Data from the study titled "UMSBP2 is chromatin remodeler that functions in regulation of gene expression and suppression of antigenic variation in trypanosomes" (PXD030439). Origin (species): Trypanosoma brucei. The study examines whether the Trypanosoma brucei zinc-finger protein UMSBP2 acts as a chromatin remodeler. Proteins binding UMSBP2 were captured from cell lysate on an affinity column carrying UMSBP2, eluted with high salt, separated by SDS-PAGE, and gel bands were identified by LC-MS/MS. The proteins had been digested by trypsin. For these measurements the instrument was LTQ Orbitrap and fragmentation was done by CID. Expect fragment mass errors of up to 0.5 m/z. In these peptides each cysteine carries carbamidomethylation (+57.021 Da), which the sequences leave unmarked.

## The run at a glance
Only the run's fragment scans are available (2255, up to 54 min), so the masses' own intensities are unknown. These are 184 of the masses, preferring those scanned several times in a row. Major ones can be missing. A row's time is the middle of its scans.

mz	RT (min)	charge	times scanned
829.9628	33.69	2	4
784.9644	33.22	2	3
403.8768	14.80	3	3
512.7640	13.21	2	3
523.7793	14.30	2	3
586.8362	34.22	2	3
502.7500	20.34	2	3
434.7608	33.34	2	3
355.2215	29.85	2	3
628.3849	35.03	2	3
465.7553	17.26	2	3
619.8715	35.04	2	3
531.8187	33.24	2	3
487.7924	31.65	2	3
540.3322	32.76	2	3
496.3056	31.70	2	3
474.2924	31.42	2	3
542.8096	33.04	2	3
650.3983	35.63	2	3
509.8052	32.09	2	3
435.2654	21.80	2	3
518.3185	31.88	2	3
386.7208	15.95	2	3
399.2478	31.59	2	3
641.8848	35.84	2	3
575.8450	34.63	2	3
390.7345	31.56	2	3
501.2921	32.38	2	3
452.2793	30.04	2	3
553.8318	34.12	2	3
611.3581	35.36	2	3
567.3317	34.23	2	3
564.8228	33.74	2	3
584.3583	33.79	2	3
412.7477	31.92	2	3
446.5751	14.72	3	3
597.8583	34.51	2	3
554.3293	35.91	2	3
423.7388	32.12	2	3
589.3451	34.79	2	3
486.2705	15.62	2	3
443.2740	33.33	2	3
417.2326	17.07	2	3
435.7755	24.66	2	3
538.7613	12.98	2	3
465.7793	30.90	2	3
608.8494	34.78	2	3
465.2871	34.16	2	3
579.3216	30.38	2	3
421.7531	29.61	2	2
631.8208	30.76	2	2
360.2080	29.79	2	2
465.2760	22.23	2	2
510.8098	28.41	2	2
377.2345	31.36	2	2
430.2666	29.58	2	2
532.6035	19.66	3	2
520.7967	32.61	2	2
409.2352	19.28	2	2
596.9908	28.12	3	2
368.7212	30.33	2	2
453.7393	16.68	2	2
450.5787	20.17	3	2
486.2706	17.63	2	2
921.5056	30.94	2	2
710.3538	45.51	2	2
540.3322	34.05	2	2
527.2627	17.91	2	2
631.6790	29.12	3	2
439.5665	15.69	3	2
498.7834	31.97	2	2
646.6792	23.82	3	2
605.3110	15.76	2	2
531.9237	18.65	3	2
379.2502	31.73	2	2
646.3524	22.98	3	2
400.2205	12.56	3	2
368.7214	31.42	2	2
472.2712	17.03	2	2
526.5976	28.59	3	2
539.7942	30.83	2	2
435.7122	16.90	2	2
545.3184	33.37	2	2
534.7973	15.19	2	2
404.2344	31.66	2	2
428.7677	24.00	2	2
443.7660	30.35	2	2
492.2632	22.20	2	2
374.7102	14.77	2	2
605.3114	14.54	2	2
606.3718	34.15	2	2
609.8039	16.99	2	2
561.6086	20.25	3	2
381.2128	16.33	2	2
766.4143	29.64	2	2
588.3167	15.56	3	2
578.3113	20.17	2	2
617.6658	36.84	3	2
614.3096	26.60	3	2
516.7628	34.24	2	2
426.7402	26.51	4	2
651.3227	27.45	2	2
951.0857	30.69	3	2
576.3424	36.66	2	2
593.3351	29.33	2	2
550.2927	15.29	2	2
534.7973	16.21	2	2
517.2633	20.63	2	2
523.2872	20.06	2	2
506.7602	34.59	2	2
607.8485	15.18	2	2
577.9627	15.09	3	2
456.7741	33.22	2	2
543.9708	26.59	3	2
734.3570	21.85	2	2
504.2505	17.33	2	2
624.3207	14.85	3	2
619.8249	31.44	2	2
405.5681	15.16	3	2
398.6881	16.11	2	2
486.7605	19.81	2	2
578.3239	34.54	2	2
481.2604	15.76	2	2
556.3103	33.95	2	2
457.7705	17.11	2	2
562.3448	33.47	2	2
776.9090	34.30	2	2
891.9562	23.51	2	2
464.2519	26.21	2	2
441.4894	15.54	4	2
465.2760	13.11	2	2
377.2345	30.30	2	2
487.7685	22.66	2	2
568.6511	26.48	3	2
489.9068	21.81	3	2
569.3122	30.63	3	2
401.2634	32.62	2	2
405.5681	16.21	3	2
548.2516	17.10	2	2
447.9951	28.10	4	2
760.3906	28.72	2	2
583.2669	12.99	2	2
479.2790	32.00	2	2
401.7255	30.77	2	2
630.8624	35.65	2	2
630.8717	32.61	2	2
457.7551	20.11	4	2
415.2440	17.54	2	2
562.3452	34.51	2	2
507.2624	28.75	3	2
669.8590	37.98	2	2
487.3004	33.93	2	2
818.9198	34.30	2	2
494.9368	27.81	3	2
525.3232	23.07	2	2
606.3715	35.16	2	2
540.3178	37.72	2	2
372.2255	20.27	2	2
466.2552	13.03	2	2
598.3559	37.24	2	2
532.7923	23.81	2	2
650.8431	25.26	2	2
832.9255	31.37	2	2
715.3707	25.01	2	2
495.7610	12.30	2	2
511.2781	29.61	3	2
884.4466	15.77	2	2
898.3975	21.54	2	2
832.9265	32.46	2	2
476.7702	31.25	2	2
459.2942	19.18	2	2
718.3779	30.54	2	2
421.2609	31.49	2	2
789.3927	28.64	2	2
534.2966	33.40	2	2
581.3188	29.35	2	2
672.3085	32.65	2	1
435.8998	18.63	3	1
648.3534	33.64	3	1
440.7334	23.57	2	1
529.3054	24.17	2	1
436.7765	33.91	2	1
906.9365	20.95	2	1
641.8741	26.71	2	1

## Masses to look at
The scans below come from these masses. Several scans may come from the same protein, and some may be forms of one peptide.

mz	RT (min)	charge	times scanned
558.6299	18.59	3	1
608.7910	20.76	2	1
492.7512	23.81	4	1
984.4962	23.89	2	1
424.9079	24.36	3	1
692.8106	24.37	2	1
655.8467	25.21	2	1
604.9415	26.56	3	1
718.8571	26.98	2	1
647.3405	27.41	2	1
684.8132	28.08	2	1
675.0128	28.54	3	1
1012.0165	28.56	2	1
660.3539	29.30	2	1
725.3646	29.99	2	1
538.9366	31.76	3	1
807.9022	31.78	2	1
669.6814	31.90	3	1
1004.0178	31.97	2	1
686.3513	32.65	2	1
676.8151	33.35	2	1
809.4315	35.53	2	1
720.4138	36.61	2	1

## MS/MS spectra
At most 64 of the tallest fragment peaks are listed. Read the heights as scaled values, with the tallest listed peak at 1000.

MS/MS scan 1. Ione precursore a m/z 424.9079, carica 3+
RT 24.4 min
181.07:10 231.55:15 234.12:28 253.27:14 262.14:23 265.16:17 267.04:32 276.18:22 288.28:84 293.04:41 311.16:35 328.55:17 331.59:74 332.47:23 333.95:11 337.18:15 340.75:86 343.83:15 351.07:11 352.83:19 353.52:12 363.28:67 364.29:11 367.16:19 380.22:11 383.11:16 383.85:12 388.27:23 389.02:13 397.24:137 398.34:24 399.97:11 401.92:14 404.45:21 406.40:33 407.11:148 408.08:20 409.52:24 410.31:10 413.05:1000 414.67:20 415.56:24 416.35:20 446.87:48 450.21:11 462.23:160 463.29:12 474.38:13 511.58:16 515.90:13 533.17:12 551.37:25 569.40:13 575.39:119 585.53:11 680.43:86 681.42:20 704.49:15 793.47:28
Suggested sequence: EKLPTELVESK
Confidence: 98%
From: Thimet oligopeptidase A, putative (Tb07.8P12.250, Q57U35)
Fragment matches: 234.12: y2+, 363.28: y3+, 462.23: y4+, 575.39: y5+, 288.28: y5++, 406.40: b7++, 551.37: b5-H2O+, 276.18: b5-H2O++, 680.43: b6-H2O+, 340.75: b6-H2O++, 793.47: b7-H2O+, 397.24: b7-H2O++, 364.29: y3+ isotope, 463.29: y4+ isotope, 681.42: b6-H2O+ isotope

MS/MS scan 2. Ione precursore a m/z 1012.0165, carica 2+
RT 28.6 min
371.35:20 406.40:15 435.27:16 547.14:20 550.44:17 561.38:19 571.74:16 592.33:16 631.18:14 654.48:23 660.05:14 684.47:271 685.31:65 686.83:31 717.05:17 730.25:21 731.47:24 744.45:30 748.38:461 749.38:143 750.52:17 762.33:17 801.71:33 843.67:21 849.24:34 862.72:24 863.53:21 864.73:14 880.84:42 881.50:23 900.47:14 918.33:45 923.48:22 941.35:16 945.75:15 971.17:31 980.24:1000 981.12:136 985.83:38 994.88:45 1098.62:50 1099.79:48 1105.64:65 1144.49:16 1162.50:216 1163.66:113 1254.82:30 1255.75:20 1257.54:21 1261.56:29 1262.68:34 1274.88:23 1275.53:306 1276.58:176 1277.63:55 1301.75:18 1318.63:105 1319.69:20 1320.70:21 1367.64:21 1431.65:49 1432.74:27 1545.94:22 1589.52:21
Suggested sequence: YVSEIIGVGGGKDPSEM(+15.99)LR
Confidence: 99%
From: Thimet oligopeptidase A, putative (Tb07.8P12.250, Q57U35)
Fragment matches: 435.27: y3+, 748.38: y6+, 1105.64: y10+, 1162.50: y11+, 1261.56: y12+, 1318.63: y13+, 880.84: y17++, 918.33: b9+, 1275.53: b13+, 744.45: b7-H2O+, 900.47: b9-H2O+, 1257.54: b13-H2O+, 749.38: y6+ isotope, 1163.66: y11+ isotope, 1276.58: b13+ isotope, 1319.69: y13+ isotope

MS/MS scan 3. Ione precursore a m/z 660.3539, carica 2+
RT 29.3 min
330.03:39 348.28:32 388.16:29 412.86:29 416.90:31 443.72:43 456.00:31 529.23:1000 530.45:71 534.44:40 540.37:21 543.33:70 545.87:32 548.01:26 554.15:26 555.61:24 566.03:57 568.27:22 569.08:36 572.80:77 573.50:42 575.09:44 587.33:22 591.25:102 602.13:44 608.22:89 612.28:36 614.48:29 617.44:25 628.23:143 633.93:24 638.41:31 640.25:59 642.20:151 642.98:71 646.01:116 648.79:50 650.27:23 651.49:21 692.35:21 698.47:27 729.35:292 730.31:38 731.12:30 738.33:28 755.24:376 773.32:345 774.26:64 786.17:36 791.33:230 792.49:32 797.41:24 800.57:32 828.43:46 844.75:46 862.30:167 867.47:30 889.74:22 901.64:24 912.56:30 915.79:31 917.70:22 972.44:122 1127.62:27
Suggested sequence: SFIGSVTVPEQR
Confidence: 99%
From: ESAG5-related protein, putative (Tb05.29K2.190, Q57VX9)
Fragment matches: 529.23: y4+, 628.23: y5+, 729.35: y6+, 828.43: y7+, 972.44: y9+, 348.28: b3+, 591.25: b6+, 692.35: b7+, 791.33: b8+, 773.32: b8-H2O+, 730.31: y6+ isotope, 774.26: b8-H2O+ isotope, 792.49: b8+ isotope

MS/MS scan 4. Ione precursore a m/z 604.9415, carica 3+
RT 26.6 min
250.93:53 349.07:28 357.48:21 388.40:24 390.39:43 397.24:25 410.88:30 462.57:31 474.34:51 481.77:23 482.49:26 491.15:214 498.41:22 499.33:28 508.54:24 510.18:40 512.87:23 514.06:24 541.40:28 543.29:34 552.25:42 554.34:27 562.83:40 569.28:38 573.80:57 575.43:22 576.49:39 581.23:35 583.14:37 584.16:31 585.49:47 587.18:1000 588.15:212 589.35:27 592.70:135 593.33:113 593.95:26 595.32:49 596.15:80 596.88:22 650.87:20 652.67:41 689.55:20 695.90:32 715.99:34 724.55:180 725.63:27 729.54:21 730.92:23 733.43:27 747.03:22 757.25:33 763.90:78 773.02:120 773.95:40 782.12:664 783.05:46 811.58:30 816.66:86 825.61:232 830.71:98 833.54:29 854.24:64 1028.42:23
Suggested sequence: YSDGSTYEGEIEGLHR
Confidence: 90%
From: MORN repeat (Tb03.26J7.480, Q580L5)
Fragment matches: 695.90: y12++, 782.12: y14++, 825.61: y15++, 250.93: b2+, 510.18: b5+, 773.02: y14-H2O++, 592.70: b11-H2O++ or y10-H2O++, 724.55: y13++ or y6+, 816.66: y15-H2O++ or y15-NH3++

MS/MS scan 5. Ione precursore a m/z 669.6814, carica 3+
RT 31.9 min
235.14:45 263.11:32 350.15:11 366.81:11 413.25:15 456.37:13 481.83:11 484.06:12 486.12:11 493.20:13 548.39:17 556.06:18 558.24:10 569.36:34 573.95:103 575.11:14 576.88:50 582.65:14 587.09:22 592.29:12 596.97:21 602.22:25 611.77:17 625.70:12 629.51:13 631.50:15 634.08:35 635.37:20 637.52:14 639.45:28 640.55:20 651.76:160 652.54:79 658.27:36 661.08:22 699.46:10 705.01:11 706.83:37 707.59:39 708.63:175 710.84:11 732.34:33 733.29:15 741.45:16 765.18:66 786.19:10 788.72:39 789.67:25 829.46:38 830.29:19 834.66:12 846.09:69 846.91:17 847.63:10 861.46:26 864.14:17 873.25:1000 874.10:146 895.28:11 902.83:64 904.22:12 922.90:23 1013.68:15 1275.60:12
Suggested sequence: YVSEIIGVGGGKDPSEMLR
Confidence: 99%
From: Thimet oligopeptidase A, putative (Tb07.8P12.250, Q57U35)
Fragment matches: 635.37: y5+, 732.34: y6+, 573.95: y11++, 651.76: y13++, 708.63: y14++, 765.18: y15++, 873.25: y17++, 263.11: b2+, 861.46: b8+, 235.14: a2+, 733.29: y6+ isotope

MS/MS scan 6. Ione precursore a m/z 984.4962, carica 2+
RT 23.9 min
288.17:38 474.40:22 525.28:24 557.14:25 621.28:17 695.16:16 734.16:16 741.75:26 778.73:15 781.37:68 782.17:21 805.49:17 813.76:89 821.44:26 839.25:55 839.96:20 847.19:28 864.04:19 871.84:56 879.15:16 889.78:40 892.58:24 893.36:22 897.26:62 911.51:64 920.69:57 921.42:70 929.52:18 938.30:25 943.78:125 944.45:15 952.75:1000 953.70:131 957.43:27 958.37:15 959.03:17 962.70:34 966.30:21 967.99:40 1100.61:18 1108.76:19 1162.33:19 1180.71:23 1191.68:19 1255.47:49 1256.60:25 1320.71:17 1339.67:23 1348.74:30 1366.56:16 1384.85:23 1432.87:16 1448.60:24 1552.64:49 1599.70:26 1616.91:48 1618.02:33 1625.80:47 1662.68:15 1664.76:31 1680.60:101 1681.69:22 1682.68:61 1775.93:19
Suggested sequence: VKDIKEM(+15.99)DTSALM(+15.99)ADIR
Confidence: 90%
From: Thimet oligopeptidase A, putative (Tb07.8P12.250, Q57U35)
Fragment matches: 288.17: y2+, 474.40: y4+, 621.28: y5+, 892.58: y8+, 1255.47: y11+, 1625.80: y14+, 813.76: y14++, 1680.60: b15+, 957.43: b8-H2O+, 1662.68: b15-H2O+, 1256.60: y11+ isotope, 1681.69: b15+ isotope

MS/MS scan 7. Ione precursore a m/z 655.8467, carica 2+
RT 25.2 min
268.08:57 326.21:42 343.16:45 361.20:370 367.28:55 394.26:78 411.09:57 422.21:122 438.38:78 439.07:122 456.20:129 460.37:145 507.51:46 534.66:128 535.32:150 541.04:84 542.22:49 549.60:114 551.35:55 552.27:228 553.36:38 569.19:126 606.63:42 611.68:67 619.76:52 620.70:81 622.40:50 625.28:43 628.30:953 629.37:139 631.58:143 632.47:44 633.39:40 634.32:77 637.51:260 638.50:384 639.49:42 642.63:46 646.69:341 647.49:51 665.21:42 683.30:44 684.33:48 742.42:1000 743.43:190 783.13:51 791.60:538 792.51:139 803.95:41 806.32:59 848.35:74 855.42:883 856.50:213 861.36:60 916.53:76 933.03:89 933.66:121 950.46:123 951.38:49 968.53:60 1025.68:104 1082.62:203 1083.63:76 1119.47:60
Suggested sequence: NNGGLLNPAVGER
Confidence: 99%
From: Thimet oligopeptidase A, putative (Tb07.8P12.250, Q57U35)
Fragment matches: 361.20: y3+, 460.37: y4+, 628.30: y6+, 742.42: y7+, 855.42: y8+, 968.53: y9+, 1025.68: y10+, 1082.62: y11+, 456.20: b5+, 569.19: b6+, 683.30: b7+, 950.46: b10+, 268.08: b3-H2O+, 326.21: b4-NH3+, 439.07: b5-NH3+, 551.35: b6-H2O+, 552.27: b6-NH3+, 1119.47: b12-NH3+, 646.69: precursor-H2O++, 553.36: b6-NH3+ isotope, 629.37: y6+ isotope, 743.43: y7+ isotope, 856.50: y8+ isotope, 951.38: b10+ isotope, 1083.63: y11+ isotope

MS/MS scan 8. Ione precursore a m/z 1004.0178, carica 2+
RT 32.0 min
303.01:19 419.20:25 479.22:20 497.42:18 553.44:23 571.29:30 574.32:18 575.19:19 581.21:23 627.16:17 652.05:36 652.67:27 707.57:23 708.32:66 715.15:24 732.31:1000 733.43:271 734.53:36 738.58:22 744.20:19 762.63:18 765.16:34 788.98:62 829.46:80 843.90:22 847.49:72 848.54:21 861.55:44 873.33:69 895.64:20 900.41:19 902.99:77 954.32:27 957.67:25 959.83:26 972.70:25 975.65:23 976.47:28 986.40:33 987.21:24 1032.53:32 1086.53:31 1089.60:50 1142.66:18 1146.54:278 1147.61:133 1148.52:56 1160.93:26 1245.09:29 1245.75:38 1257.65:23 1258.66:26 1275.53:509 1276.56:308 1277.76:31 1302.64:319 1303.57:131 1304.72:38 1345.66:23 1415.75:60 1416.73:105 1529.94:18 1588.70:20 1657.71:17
The same neutral mass as scan 5, at another charge and at about the same time. The peaks in common include that scan's b8+, y6+, y13++, y14++ and y15++.
Suggested sequence: YVSEIIGVGGGKDPSEMLR
Confidence: 99%
From: Thimet oligopeptidase A, putative (Tb07.8P12.250, Q57U35)
Fragment matches: 419.20: y3+, 732.31: y6+, 847.49: y7+, 1089.60: y10+, 1146.54: y11+, 1245.75: y12+, 1302.64: y13+, 652.05: y13++, 1415.75: y14+, 708.32: y14++, 765.16: y15++, 479.22: b4+, 861.55: b8+, 1275.53: b13+, 1588.70: b16+, 574.32: b5-H2O+, 900.41: b9-H2O+, 1142.66: b12-H2O+, 1257.65: b13-H2O+, 1258.66: b13-NH3+, 829.46: y16++ or y7-H2O+, 733.43: y6+ isotope, 848.54: y7+ isotope, 1147.61: y11+ isotope, 1276.56: b13+ isotope, 1303.57: y13+ isotope

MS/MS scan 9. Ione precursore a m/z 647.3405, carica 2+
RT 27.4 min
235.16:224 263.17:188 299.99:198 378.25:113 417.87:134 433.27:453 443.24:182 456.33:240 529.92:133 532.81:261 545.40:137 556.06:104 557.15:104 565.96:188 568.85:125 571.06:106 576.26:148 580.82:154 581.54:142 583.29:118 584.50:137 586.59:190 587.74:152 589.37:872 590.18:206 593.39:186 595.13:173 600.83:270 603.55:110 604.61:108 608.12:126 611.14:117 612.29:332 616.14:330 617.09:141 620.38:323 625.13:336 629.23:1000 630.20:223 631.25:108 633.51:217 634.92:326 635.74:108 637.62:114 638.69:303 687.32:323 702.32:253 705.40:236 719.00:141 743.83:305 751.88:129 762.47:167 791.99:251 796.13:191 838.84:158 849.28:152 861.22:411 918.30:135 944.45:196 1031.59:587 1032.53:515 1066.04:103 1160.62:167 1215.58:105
Relative to scan 8, this peptide measures about 713.35 Da lighter. Shifted by that mass: that scan's y11+ to 433.27 (y5+ here), y13+ to 589.37 (y7+ here), y14+ to 702.32 (y8+ here).
Suggested sequence: YVSEIIGVGGGKD
Confidence: 99%
From: Thimet oligopeptidase A, putative (Tb07.8P12.250, Q57U35)
Fragment matches: 433.27: y5+, 589.37: y7+, 702.32: y8+, 944.45: y10+, 1031.59: y11+, 565.96: y12++, 263.17: b2+, 705.40: b6+, 762.47: b7+, 1160.62: b12+, 687.32: b6-H2O+, 235.16: a2+, 638.69: precursor-H2O++, 590.18: y7+ isotope

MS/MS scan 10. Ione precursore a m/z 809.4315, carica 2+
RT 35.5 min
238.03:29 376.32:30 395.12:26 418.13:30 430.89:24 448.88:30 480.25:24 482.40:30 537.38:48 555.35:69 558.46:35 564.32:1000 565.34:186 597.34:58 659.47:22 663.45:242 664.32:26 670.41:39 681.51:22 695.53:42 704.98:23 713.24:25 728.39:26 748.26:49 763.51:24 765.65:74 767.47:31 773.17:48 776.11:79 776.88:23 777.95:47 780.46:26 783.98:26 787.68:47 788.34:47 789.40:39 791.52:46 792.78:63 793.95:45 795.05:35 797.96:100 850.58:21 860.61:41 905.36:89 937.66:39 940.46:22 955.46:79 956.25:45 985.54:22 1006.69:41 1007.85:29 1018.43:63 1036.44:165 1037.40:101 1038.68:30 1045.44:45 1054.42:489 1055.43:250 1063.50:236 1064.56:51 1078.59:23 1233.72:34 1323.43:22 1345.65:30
Suggested sequence: GLVDGLGTEIVPYER
Confidence: 99%
From: MORN repeat (Tb03.26J7.480, Q580L5)
Fragment matches: 564.32: y4+, 663.45: y5+, 905.36: y7+, 1063.50: y9+, 1233.72: y11+, 555.35: b6+, 713.24: b8+, 955.46: b10+, 1054.42: b11+, 1045.44: y9-H2O+, 537.38: b6-H2O+, 1036.44: b11-H2O+, 565.34: y4+ isotope, 664.32: y5+ isotope, 1037.40: b11-H2O+ isotope, 1055.43: b11+ isotope, 1064.56: y9+ isotope

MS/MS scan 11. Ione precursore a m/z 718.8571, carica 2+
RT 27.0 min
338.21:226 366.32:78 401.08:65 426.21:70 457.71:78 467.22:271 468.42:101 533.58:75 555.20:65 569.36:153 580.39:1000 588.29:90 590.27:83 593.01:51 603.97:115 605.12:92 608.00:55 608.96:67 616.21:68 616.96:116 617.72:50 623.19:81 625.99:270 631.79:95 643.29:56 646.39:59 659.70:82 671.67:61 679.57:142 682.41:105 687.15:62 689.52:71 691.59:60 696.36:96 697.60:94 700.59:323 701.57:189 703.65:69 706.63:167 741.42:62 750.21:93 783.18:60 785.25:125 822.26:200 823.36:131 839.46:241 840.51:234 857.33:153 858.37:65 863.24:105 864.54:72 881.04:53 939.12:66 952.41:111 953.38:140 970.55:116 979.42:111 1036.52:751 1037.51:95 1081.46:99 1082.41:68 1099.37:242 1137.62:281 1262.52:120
Suggested sequence: GELTGDNAVIEYR
Confidence: 99%
From: MORN repeat (Tb03.26J7.480, Q580L5)
Fragment matches: 338.21: y2+, 467.22: y3+, 580.39: y4+, 679.57: y5+, 750.21: y6+, 864.54: y7+, 979.42: y8+, 1036.52: y9+, 1137.62: y10+, 569.36: y10++, 625.99: y11++, 401.08: b4+, 687.15: b7+, 857.33: b9+, 970.55: b10+, 1099.37: b11+, 1262.52: b12+, 555.20: b6-H2O+, 741.42: b8-NH3+, 839.46: b9-H2O+, 952.41: b10-H2O+, 953.38: b10-NH3+, 1081.46: b11-H2O+, 858.37: b9+ isotope, 1037.51: y9+ isotope

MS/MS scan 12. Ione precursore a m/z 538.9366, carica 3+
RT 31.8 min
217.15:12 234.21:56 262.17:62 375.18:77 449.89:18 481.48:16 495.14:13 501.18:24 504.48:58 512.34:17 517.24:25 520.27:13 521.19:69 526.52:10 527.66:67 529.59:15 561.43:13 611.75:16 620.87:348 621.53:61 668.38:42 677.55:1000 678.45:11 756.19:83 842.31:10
Suggested sequence: NFLGREPSSDAFFK
Confidence: 90%
From: Thimet oligopeptidase A, putative (Tb07.8P12.250, Q57U35)
Fragment matches: 620.87: y11++, 677.55: y12++, 501.18: y13+++, 262.17: b2+, 375.18: b3+, 668.38: y12-H2O++, 234.21: a2+

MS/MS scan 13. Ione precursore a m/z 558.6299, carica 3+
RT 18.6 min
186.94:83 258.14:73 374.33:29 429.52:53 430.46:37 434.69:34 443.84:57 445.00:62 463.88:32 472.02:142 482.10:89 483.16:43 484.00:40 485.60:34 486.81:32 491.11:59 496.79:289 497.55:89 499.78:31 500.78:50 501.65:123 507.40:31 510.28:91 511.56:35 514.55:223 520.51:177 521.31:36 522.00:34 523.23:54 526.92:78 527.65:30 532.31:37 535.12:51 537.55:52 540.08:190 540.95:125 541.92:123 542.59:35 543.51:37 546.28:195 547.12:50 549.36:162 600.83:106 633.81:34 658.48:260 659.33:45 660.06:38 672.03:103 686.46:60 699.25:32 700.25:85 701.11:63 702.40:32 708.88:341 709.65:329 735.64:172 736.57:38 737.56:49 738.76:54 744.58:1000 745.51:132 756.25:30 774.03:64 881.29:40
Suggested sequence: DAATDEEKKNALIQK
Confidence: 99%
From: Cytoskeleton-associated protein CAP5.5, putative (Tb04.1D20.740, Q57XZ9)
Fragment matches: 686.46: y6+, 472.02: y8++, 600.83: y10++, 658.48: y11++, 708.88: y12++, 744.58: y13++, 496.79: y13+++, 520.51: y14+++, 186.94: b2+, 510.28: b14+++, 735.64: y13-H2O++

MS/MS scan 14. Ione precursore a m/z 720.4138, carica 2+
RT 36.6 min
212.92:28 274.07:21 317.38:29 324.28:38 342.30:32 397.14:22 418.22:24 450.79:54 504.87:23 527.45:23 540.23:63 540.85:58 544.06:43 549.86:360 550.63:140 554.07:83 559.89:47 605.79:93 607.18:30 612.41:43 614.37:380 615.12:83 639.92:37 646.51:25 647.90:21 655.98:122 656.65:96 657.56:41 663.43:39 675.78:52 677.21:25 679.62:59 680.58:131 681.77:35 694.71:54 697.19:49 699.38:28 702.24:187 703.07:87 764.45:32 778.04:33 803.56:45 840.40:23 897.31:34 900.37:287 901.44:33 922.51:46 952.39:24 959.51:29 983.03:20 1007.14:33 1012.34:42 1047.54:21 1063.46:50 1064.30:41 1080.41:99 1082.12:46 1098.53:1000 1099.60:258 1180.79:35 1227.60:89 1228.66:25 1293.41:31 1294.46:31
Suggested sequence: IVEPTPFPLEGLK
Confidence: 99%
From: Uncharacterized protein (Tb04.2H8.1280, D6XFL2)
Fragment matches: 803.56: y7+, 900.37: y8+, 450.79: y8++, 1098.53: y10+, 549.86: y10++, 1227.60: y11+, 614.37: y11++, 342.30: b3+, 540.23: b5+, 1080.41: y10-H2O+, 324.28: b3-H2O+, 605.79: y11-H2O++ or y11-NH3++, 901.44: y8+ isotope, 1099.60: y10+ isotope, 1228.66: y11+ isotope

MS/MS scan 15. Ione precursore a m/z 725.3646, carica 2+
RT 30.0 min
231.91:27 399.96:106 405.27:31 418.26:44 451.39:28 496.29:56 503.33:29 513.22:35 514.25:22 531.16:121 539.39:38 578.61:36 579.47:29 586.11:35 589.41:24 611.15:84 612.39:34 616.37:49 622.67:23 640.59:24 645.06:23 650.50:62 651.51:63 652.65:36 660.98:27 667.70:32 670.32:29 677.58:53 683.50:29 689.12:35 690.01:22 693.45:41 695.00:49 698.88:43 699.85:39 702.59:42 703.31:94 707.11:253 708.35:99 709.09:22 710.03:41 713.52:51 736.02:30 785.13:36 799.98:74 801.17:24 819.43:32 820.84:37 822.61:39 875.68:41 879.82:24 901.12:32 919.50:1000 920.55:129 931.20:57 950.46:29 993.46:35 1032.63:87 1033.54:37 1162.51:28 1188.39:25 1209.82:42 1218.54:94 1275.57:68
Suggested sequence: ACGEIPTAAQYLR
Confidence: 99%
From: Glutamate--cysteine ligase (Tb10.389.1360, Q389A6)
Fragment matches: 650.50: y5+, 919.50: y8+, 1032.63: y9+, 1218.54: y11+, 231.91: b2+, 418.26: b4+, 531.16: b5+, 1162.51: b11+, 1275.57: b12+, 703.31: y6-H2O+, 399.96: b4-H2O+, 513.22: b5-H2O+, 503.33: a5+, 920.55: y8+ isotope, 1033.54: y9+ isotope

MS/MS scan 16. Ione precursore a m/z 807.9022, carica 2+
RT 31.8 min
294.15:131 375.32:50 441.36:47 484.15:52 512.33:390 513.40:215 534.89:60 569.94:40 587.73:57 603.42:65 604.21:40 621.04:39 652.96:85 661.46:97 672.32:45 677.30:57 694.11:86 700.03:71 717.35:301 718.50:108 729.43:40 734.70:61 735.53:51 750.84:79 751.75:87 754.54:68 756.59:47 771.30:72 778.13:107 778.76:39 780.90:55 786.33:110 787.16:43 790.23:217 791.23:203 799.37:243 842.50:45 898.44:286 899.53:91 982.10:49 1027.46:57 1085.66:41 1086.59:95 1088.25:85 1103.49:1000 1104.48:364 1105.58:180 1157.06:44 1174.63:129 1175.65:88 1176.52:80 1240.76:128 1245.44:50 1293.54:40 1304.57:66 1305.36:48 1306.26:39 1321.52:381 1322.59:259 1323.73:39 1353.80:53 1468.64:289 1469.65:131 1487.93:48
Suggested sequence: NFLGREPSSDAFFK
Confidence: 99%
From: Thimet oligopeptidase A, putative (Tb07.8P12.250, Q57U35)
Fragment matches: 294.15: y2+, 441.36: y3+, 512.33: y4+, 898.44: y8+, 1027.46: y9+, 1240.76: y11+, 1353.80: y12+, 677.30: y12++, 750.84: y13++, 375.32: b3+, 717.35: b6+, 1103.49: b10+, 1174.63: b11+, 587.73: b11++, 1321.52: b12+, 661.46: b12++, 1468.64: b13+, 1304.57: b12-NH3+, 1293.54: a12+, 718.50: b6+ isotope, 899.53: y8+ isotope, 1104.48: b10+ isotope, 1175.65: b11+ isotope, 1322.59: b12+ isotope, 1469.65: b13+ isotope

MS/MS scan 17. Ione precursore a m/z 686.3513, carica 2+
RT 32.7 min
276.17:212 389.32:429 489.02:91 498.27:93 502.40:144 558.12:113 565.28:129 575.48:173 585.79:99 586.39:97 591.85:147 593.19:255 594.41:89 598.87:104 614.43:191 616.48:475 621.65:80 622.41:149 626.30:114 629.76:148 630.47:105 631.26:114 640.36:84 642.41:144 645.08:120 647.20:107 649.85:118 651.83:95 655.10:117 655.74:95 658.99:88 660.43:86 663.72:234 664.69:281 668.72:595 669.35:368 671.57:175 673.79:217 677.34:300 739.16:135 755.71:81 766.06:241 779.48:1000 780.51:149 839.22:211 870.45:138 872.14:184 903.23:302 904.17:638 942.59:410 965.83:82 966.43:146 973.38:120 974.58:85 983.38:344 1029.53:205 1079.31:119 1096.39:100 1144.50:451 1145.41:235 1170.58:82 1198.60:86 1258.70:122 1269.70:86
Suggested sequence: INDSYYNLLTR
Confidence: 99%
From: Glutamate--cysteine ligase (Tb10.389.1360, Q389A6)
Fragment matches: 276.17: y2+, 389.32: y3+, 502.40: y4+, 616.48: y5+, 779.48: y6+, 942.59: y7+, 1029.53: y8+, 1144.50: y9+, 1258.70: y10+, 629.76: y10++, 593.19: b5+, 870.45: b7+, 983.38: b8+, 1096.39: b9+, 966.43: b8-NH3+, 677.34: precursor-H2O++, 780.51: y6+ isotope, 1145.41: y9+ isotope

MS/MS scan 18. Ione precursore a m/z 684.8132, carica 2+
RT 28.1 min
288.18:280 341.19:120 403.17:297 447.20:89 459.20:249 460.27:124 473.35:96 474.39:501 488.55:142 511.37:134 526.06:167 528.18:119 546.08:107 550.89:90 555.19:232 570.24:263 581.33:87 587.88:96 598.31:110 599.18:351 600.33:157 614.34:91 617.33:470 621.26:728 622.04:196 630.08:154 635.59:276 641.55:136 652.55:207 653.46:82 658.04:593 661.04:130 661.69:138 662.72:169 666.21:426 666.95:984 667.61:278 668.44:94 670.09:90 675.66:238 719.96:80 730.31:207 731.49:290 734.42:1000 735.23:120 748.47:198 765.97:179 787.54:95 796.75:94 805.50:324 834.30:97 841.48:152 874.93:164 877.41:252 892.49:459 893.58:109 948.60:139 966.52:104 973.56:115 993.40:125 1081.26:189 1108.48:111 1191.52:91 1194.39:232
Compared with scan 6, this peptide measures about 599.37 Da lighter. Recurring here: that scan's y2+, y4+, y5+ and y8+. Shifted by that mass: that scan's b15+ to 1081.26 (b10+ here).
Suggested sequence: EMDTSALM(+15.99)ADIR
Confidence: 99%
From: Thimet oligopeptidase A, putative (Tb07.8P12.250, Q57U35)
Fragment matches: 288.18: y2+, 403.17: y3+, 474.39: y4+, 621.26: y5+, 734.42: y6+, 805.50: y7+, 892.49: y8+, 993.40: y9+, 1108.48: y10+, 748.47: b7+, 966.52: b9+, 1081.26: b10+, 1194.39: b11+, 459.20: b4-H2O+, 617.33: b6-H2O+, 730.31: b7-H2O+, 877.41: b8-H2O+, 546.08: b5-H2O+ or y10-H2O++, 735.23: y6+ isotope, 893.58: y8+ isotope

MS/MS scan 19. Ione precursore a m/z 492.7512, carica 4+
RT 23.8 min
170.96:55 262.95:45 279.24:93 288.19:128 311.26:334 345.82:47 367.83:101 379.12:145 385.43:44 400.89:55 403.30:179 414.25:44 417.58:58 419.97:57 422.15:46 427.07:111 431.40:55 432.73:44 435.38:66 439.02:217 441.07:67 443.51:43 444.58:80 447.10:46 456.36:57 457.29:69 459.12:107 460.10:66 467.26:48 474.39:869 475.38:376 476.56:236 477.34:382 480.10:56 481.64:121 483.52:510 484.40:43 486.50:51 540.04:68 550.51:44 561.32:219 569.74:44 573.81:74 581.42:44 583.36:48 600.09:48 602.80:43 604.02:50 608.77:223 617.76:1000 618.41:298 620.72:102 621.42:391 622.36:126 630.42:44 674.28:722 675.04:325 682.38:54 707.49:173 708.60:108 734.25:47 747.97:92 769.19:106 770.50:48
The same neutral mass as scan 6, at another charge and at about the same time. Shared peaks include that scan's y2+, y4+ and y5+.
Suggested sequence: VKDIKEM(+15.99)DTSALM(+15.99)ADIR
Confidence: 99%
From: Thimet oligopeptidase A, putative (Tb07.8P12.250, Q57U35)
Fragment matches: 288.19: y2+, 403.30: y3+, 474.39: y4+, 621.42: y5+, 311.26: y5++, 367.83: y6++, 617.76: b11++, 674.28: b12++, 561.32: b15+++, 747.97: b13++ or y13-H2O++, 475.38: y4+ isotope, 622.36: y5+ isotope

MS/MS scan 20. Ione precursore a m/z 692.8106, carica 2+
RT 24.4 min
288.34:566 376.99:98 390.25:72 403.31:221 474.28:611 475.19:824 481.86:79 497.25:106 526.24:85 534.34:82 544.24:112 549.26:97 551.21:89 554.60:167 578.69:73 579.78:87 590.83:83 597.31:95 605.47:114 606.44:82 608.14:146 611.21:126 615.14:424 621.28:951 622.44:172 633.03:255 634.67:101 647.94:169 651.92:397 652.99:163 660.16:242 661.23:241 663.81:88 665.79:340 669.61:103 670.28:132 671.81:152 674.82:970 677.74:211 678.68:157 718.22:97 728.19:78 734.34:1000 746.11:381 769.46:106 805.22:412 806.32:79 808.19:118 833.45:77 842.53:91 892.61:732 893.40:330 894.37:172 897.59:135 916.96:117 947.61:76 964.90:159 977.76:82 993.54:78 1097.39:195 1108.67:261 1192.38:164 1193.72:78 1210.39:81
Against scan 18, this peptide measures about 15.99 Da heavier. Recurring here: scan 18's y3+, y4+, y5+, y6+, y7+, y8+, y9+ and y10+. Moved by the same mass: scan 18's b10+ to 1097.39, b11+ to 1210.39.
Suggested sequence: EM(+15.99)DTSALM(+15.99)ADIR
Confidence: 99%
From: Thimet oligopeptidase A, putative (Tb07.8P12.250, Q57U35)
Fragment matches: 288.34: y2+, 403.31: y3+, 474.28: y4+, 621.28: y5+, 734.34: y6+, 805.22: y7+, 892.61: y8+, 993.54: y9+, 497.25: y9++, 1108.67: y10+, 1097.39: b10+, 1210.39: b11+, 475.19: b4-H2O+, 1192.38: b11-H2O+, 622.44: y5+ isotope, 806.32: y7+ isotope

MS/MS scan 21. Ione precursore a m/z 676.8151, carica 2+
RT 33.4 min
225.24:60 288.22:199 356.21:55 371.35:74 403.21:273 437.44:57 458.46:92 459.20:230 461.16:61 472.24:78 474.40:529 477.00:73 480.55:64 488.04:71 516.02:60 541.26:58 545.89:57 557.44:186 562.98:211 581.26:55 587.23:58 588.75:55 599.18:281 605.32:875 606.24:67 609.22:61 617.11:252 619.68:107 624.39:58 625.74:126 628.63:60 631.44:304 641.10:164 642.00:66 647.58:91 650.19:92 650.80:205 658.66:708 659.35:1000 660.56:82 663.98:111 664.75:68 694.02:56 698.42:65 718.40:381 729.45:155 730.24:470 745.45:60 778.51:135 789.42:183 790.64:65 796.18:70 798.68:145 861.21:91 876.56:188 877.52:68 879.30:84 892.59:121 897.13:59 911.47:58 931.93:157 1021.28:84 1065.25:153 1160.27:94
Relative to scan 18, the neutral mass is about 16.00 Da lighter. Shared peaks include that scan's y2+, y3+ and y4+. Moved by the same mass: scan 18's y5+ to 605.32, y6+ to 718.40, y7+ to 789.42, y8+ to 876.56.
Suggested sequence: EMDTSALMADIR
Confidence: 99%
From: Thimet oligopeptidase A, putative (Tb07.8P12.250, Q57U35)
Fragment matches: 288.22: y2+, 403.21: y3+, 474.40: y4+, 605.32: y5+, 718.40: y6+, 789.42: y7+, 876.56: y8+, 879.30: b8+, 587.23: y5-H2O+, 459.20: b4-H2O+, 730.24: b7-H2O+, 606.24: y5+ isotope, 877.52: y8+ isotope

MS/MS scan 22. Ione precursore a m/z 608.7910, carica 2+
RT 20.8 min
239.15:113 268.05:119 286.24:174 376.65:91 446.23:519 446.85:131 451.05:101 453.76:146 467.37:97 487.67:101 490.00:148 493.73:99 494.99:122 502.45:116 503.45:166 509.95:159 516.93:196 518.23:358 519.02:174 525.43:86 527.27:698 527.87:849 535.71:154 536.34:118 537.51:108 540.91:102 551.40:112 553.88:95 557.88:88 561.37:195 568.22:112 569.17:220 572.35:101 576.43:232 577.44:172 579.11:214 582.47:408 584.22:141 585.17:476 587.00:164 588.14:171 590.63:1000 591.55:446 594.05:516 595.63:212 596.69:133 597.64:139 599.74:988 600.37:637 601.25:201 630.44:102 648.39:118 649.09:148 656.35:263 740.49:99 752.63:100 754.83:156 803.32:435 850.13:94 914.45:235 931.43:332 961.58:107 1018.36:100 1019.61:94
Suggested sequence: no confident match

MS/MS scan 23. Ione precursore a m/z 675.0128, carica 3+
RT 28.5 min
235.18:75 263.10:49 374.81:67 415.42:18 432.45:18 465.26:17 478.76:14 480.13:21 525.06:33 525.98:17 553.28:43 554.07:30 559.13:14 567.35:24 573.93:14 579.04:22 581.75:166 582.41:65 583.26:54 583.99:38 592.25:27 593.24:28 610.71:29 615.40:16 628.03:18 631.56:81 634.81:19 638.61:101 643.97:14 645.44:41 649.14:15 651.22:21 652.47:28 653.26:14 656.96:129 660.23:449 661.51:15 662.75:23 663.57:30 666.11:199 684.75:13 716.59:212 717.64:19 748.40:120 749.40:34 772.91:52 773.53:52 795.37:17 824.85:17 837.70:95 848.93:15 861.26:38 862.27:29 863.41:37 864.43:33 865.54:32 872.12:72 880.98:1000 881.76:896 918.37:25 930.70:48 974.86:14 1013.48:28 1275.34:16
Same neutral mass as scan 2, in a different charge state and at about the same time. The peaks in common include that scan's b9+, y6+ and y17++.
Suggested sequence: YVSEIIGVGGGKDPSEM(+15.99)LR
Confidence: 99%
From: Thimet oligopeptidase A, putative (Tb07.8P12.250, Q57U35)
Fragment matches: 651.22: y5+, 748.40: y6+, 374.81: y6++, 863.41: y7+, 525.06: y9++, 553.28: y10++, 581.75: y11++, 631.56: y12++, 660.23: y13++, 716.59: y14++, 772.91: y15++, 837.70: y16++, 880.98: y17++, 930.70: y18++, 263.10: b2+, 592.25: b5+, 918.37: b9+, 638.61: b13++, 872.12: y17-H2O++, 235.18: a2+, 749.40: y6+ isotope

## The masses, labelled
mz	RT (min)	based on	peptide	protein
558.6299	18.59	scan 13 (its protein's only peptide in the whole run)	DAATDEEKKNALIQK	Tb04.1D20.740 (rests on one peptide)
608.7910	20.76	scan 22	unlabelled	-
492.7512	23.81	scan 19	VKDIKEM(+15.99)DTSALM(+15.99)ADIR	Tb07.8P12.250
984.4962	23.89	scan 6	VKDIKEM(+15.99)DTSALM(+15.99)ADIR	Tb07.8P12.250
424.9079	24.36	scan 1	EKLPTELVESK	Tb07.8P12.250
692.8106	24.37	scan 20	EM(+15.99)DTSALM(+15.99)ADIR	Tb07.8P12.250
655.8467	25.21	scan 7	NNGGLLNPAVGER	Tb07.8P12.250
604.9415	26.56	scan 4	YSDGSTYEGEIEGLHR	Tb03.26J7.480
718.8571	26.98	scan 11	GELTGDNAVIEYR	Tb03.26J7.480
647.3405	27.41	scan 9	YVSEIIGVGGGKD	Tb07.8P12.250
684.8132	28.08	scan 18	EMDTSALM(+15.99)ADIR	Tb07.8P12.250
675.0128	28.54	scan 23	YVSEIIGVGGGKDPSEM(+15.99)LR	Tb07.8P12.250
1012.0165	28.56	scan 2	YVSEIIGVGGGKDPSEM(+15.99)LR	Tb07.8P12.250
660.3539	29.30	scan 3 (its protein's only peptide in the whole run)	SFIGSVTVPEQR	Tb05.29K2.190 (rests on one peptide)
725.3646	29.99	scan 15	ACGEIPTAAQYLR	Glutamate--cysteine ligase (Q389A6)
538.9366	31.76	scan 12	NFLGREPSSDAFFK	Tb07.8P12.250
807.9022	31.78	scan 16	NFLGREPSSDAFFK	Tb07.8P12.250
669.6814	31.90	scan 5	YVSEIIGVGGGKDPSEMLR	Tb07.8P12.250
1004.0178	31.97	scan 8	YVSEIIGVGGGKDPSEMLR	Tb07.8P12.250
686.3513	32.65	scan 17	INDSYYNLLTR	Glutamate--cysteine ligase (Q389A6)
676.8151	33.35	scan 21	EMDTSALMADIR	Tb07.8P12.250
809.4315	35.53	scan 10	GLVDGLGTEIVPYER	Tb03.26J7.480
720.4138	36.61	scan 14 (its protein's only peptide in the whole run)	IVEPTPFPLEGLK	Uncharacterized protein (D6XFL2) (rests on one peptide)

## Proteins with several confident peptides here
- Scans 1, 2, 5, 6, 7, 8, 9, 12, 16, 18, 19, 20, 21 and 23: 7 peptides of Thimet oligopeptidase A, putative (Tb07.8P12.250, Q57U35). These scans cover residues 529-539, 572-588 and 636-681 of its 685 residues.
- Scans 4, 10 and 11: 3 peptides of MORN repeat (Tb03.26J7.480, Q580L5). These scans cover residues 188-203, 276-288 and 476-490 of its 916 residues.
- Scans 15 and 17: 2 peptides of Glutamate--cysteine ligase (Tb10.389.1360, Q389A6). These scans cover residues 414-424 and 613-625 of its 679 residues.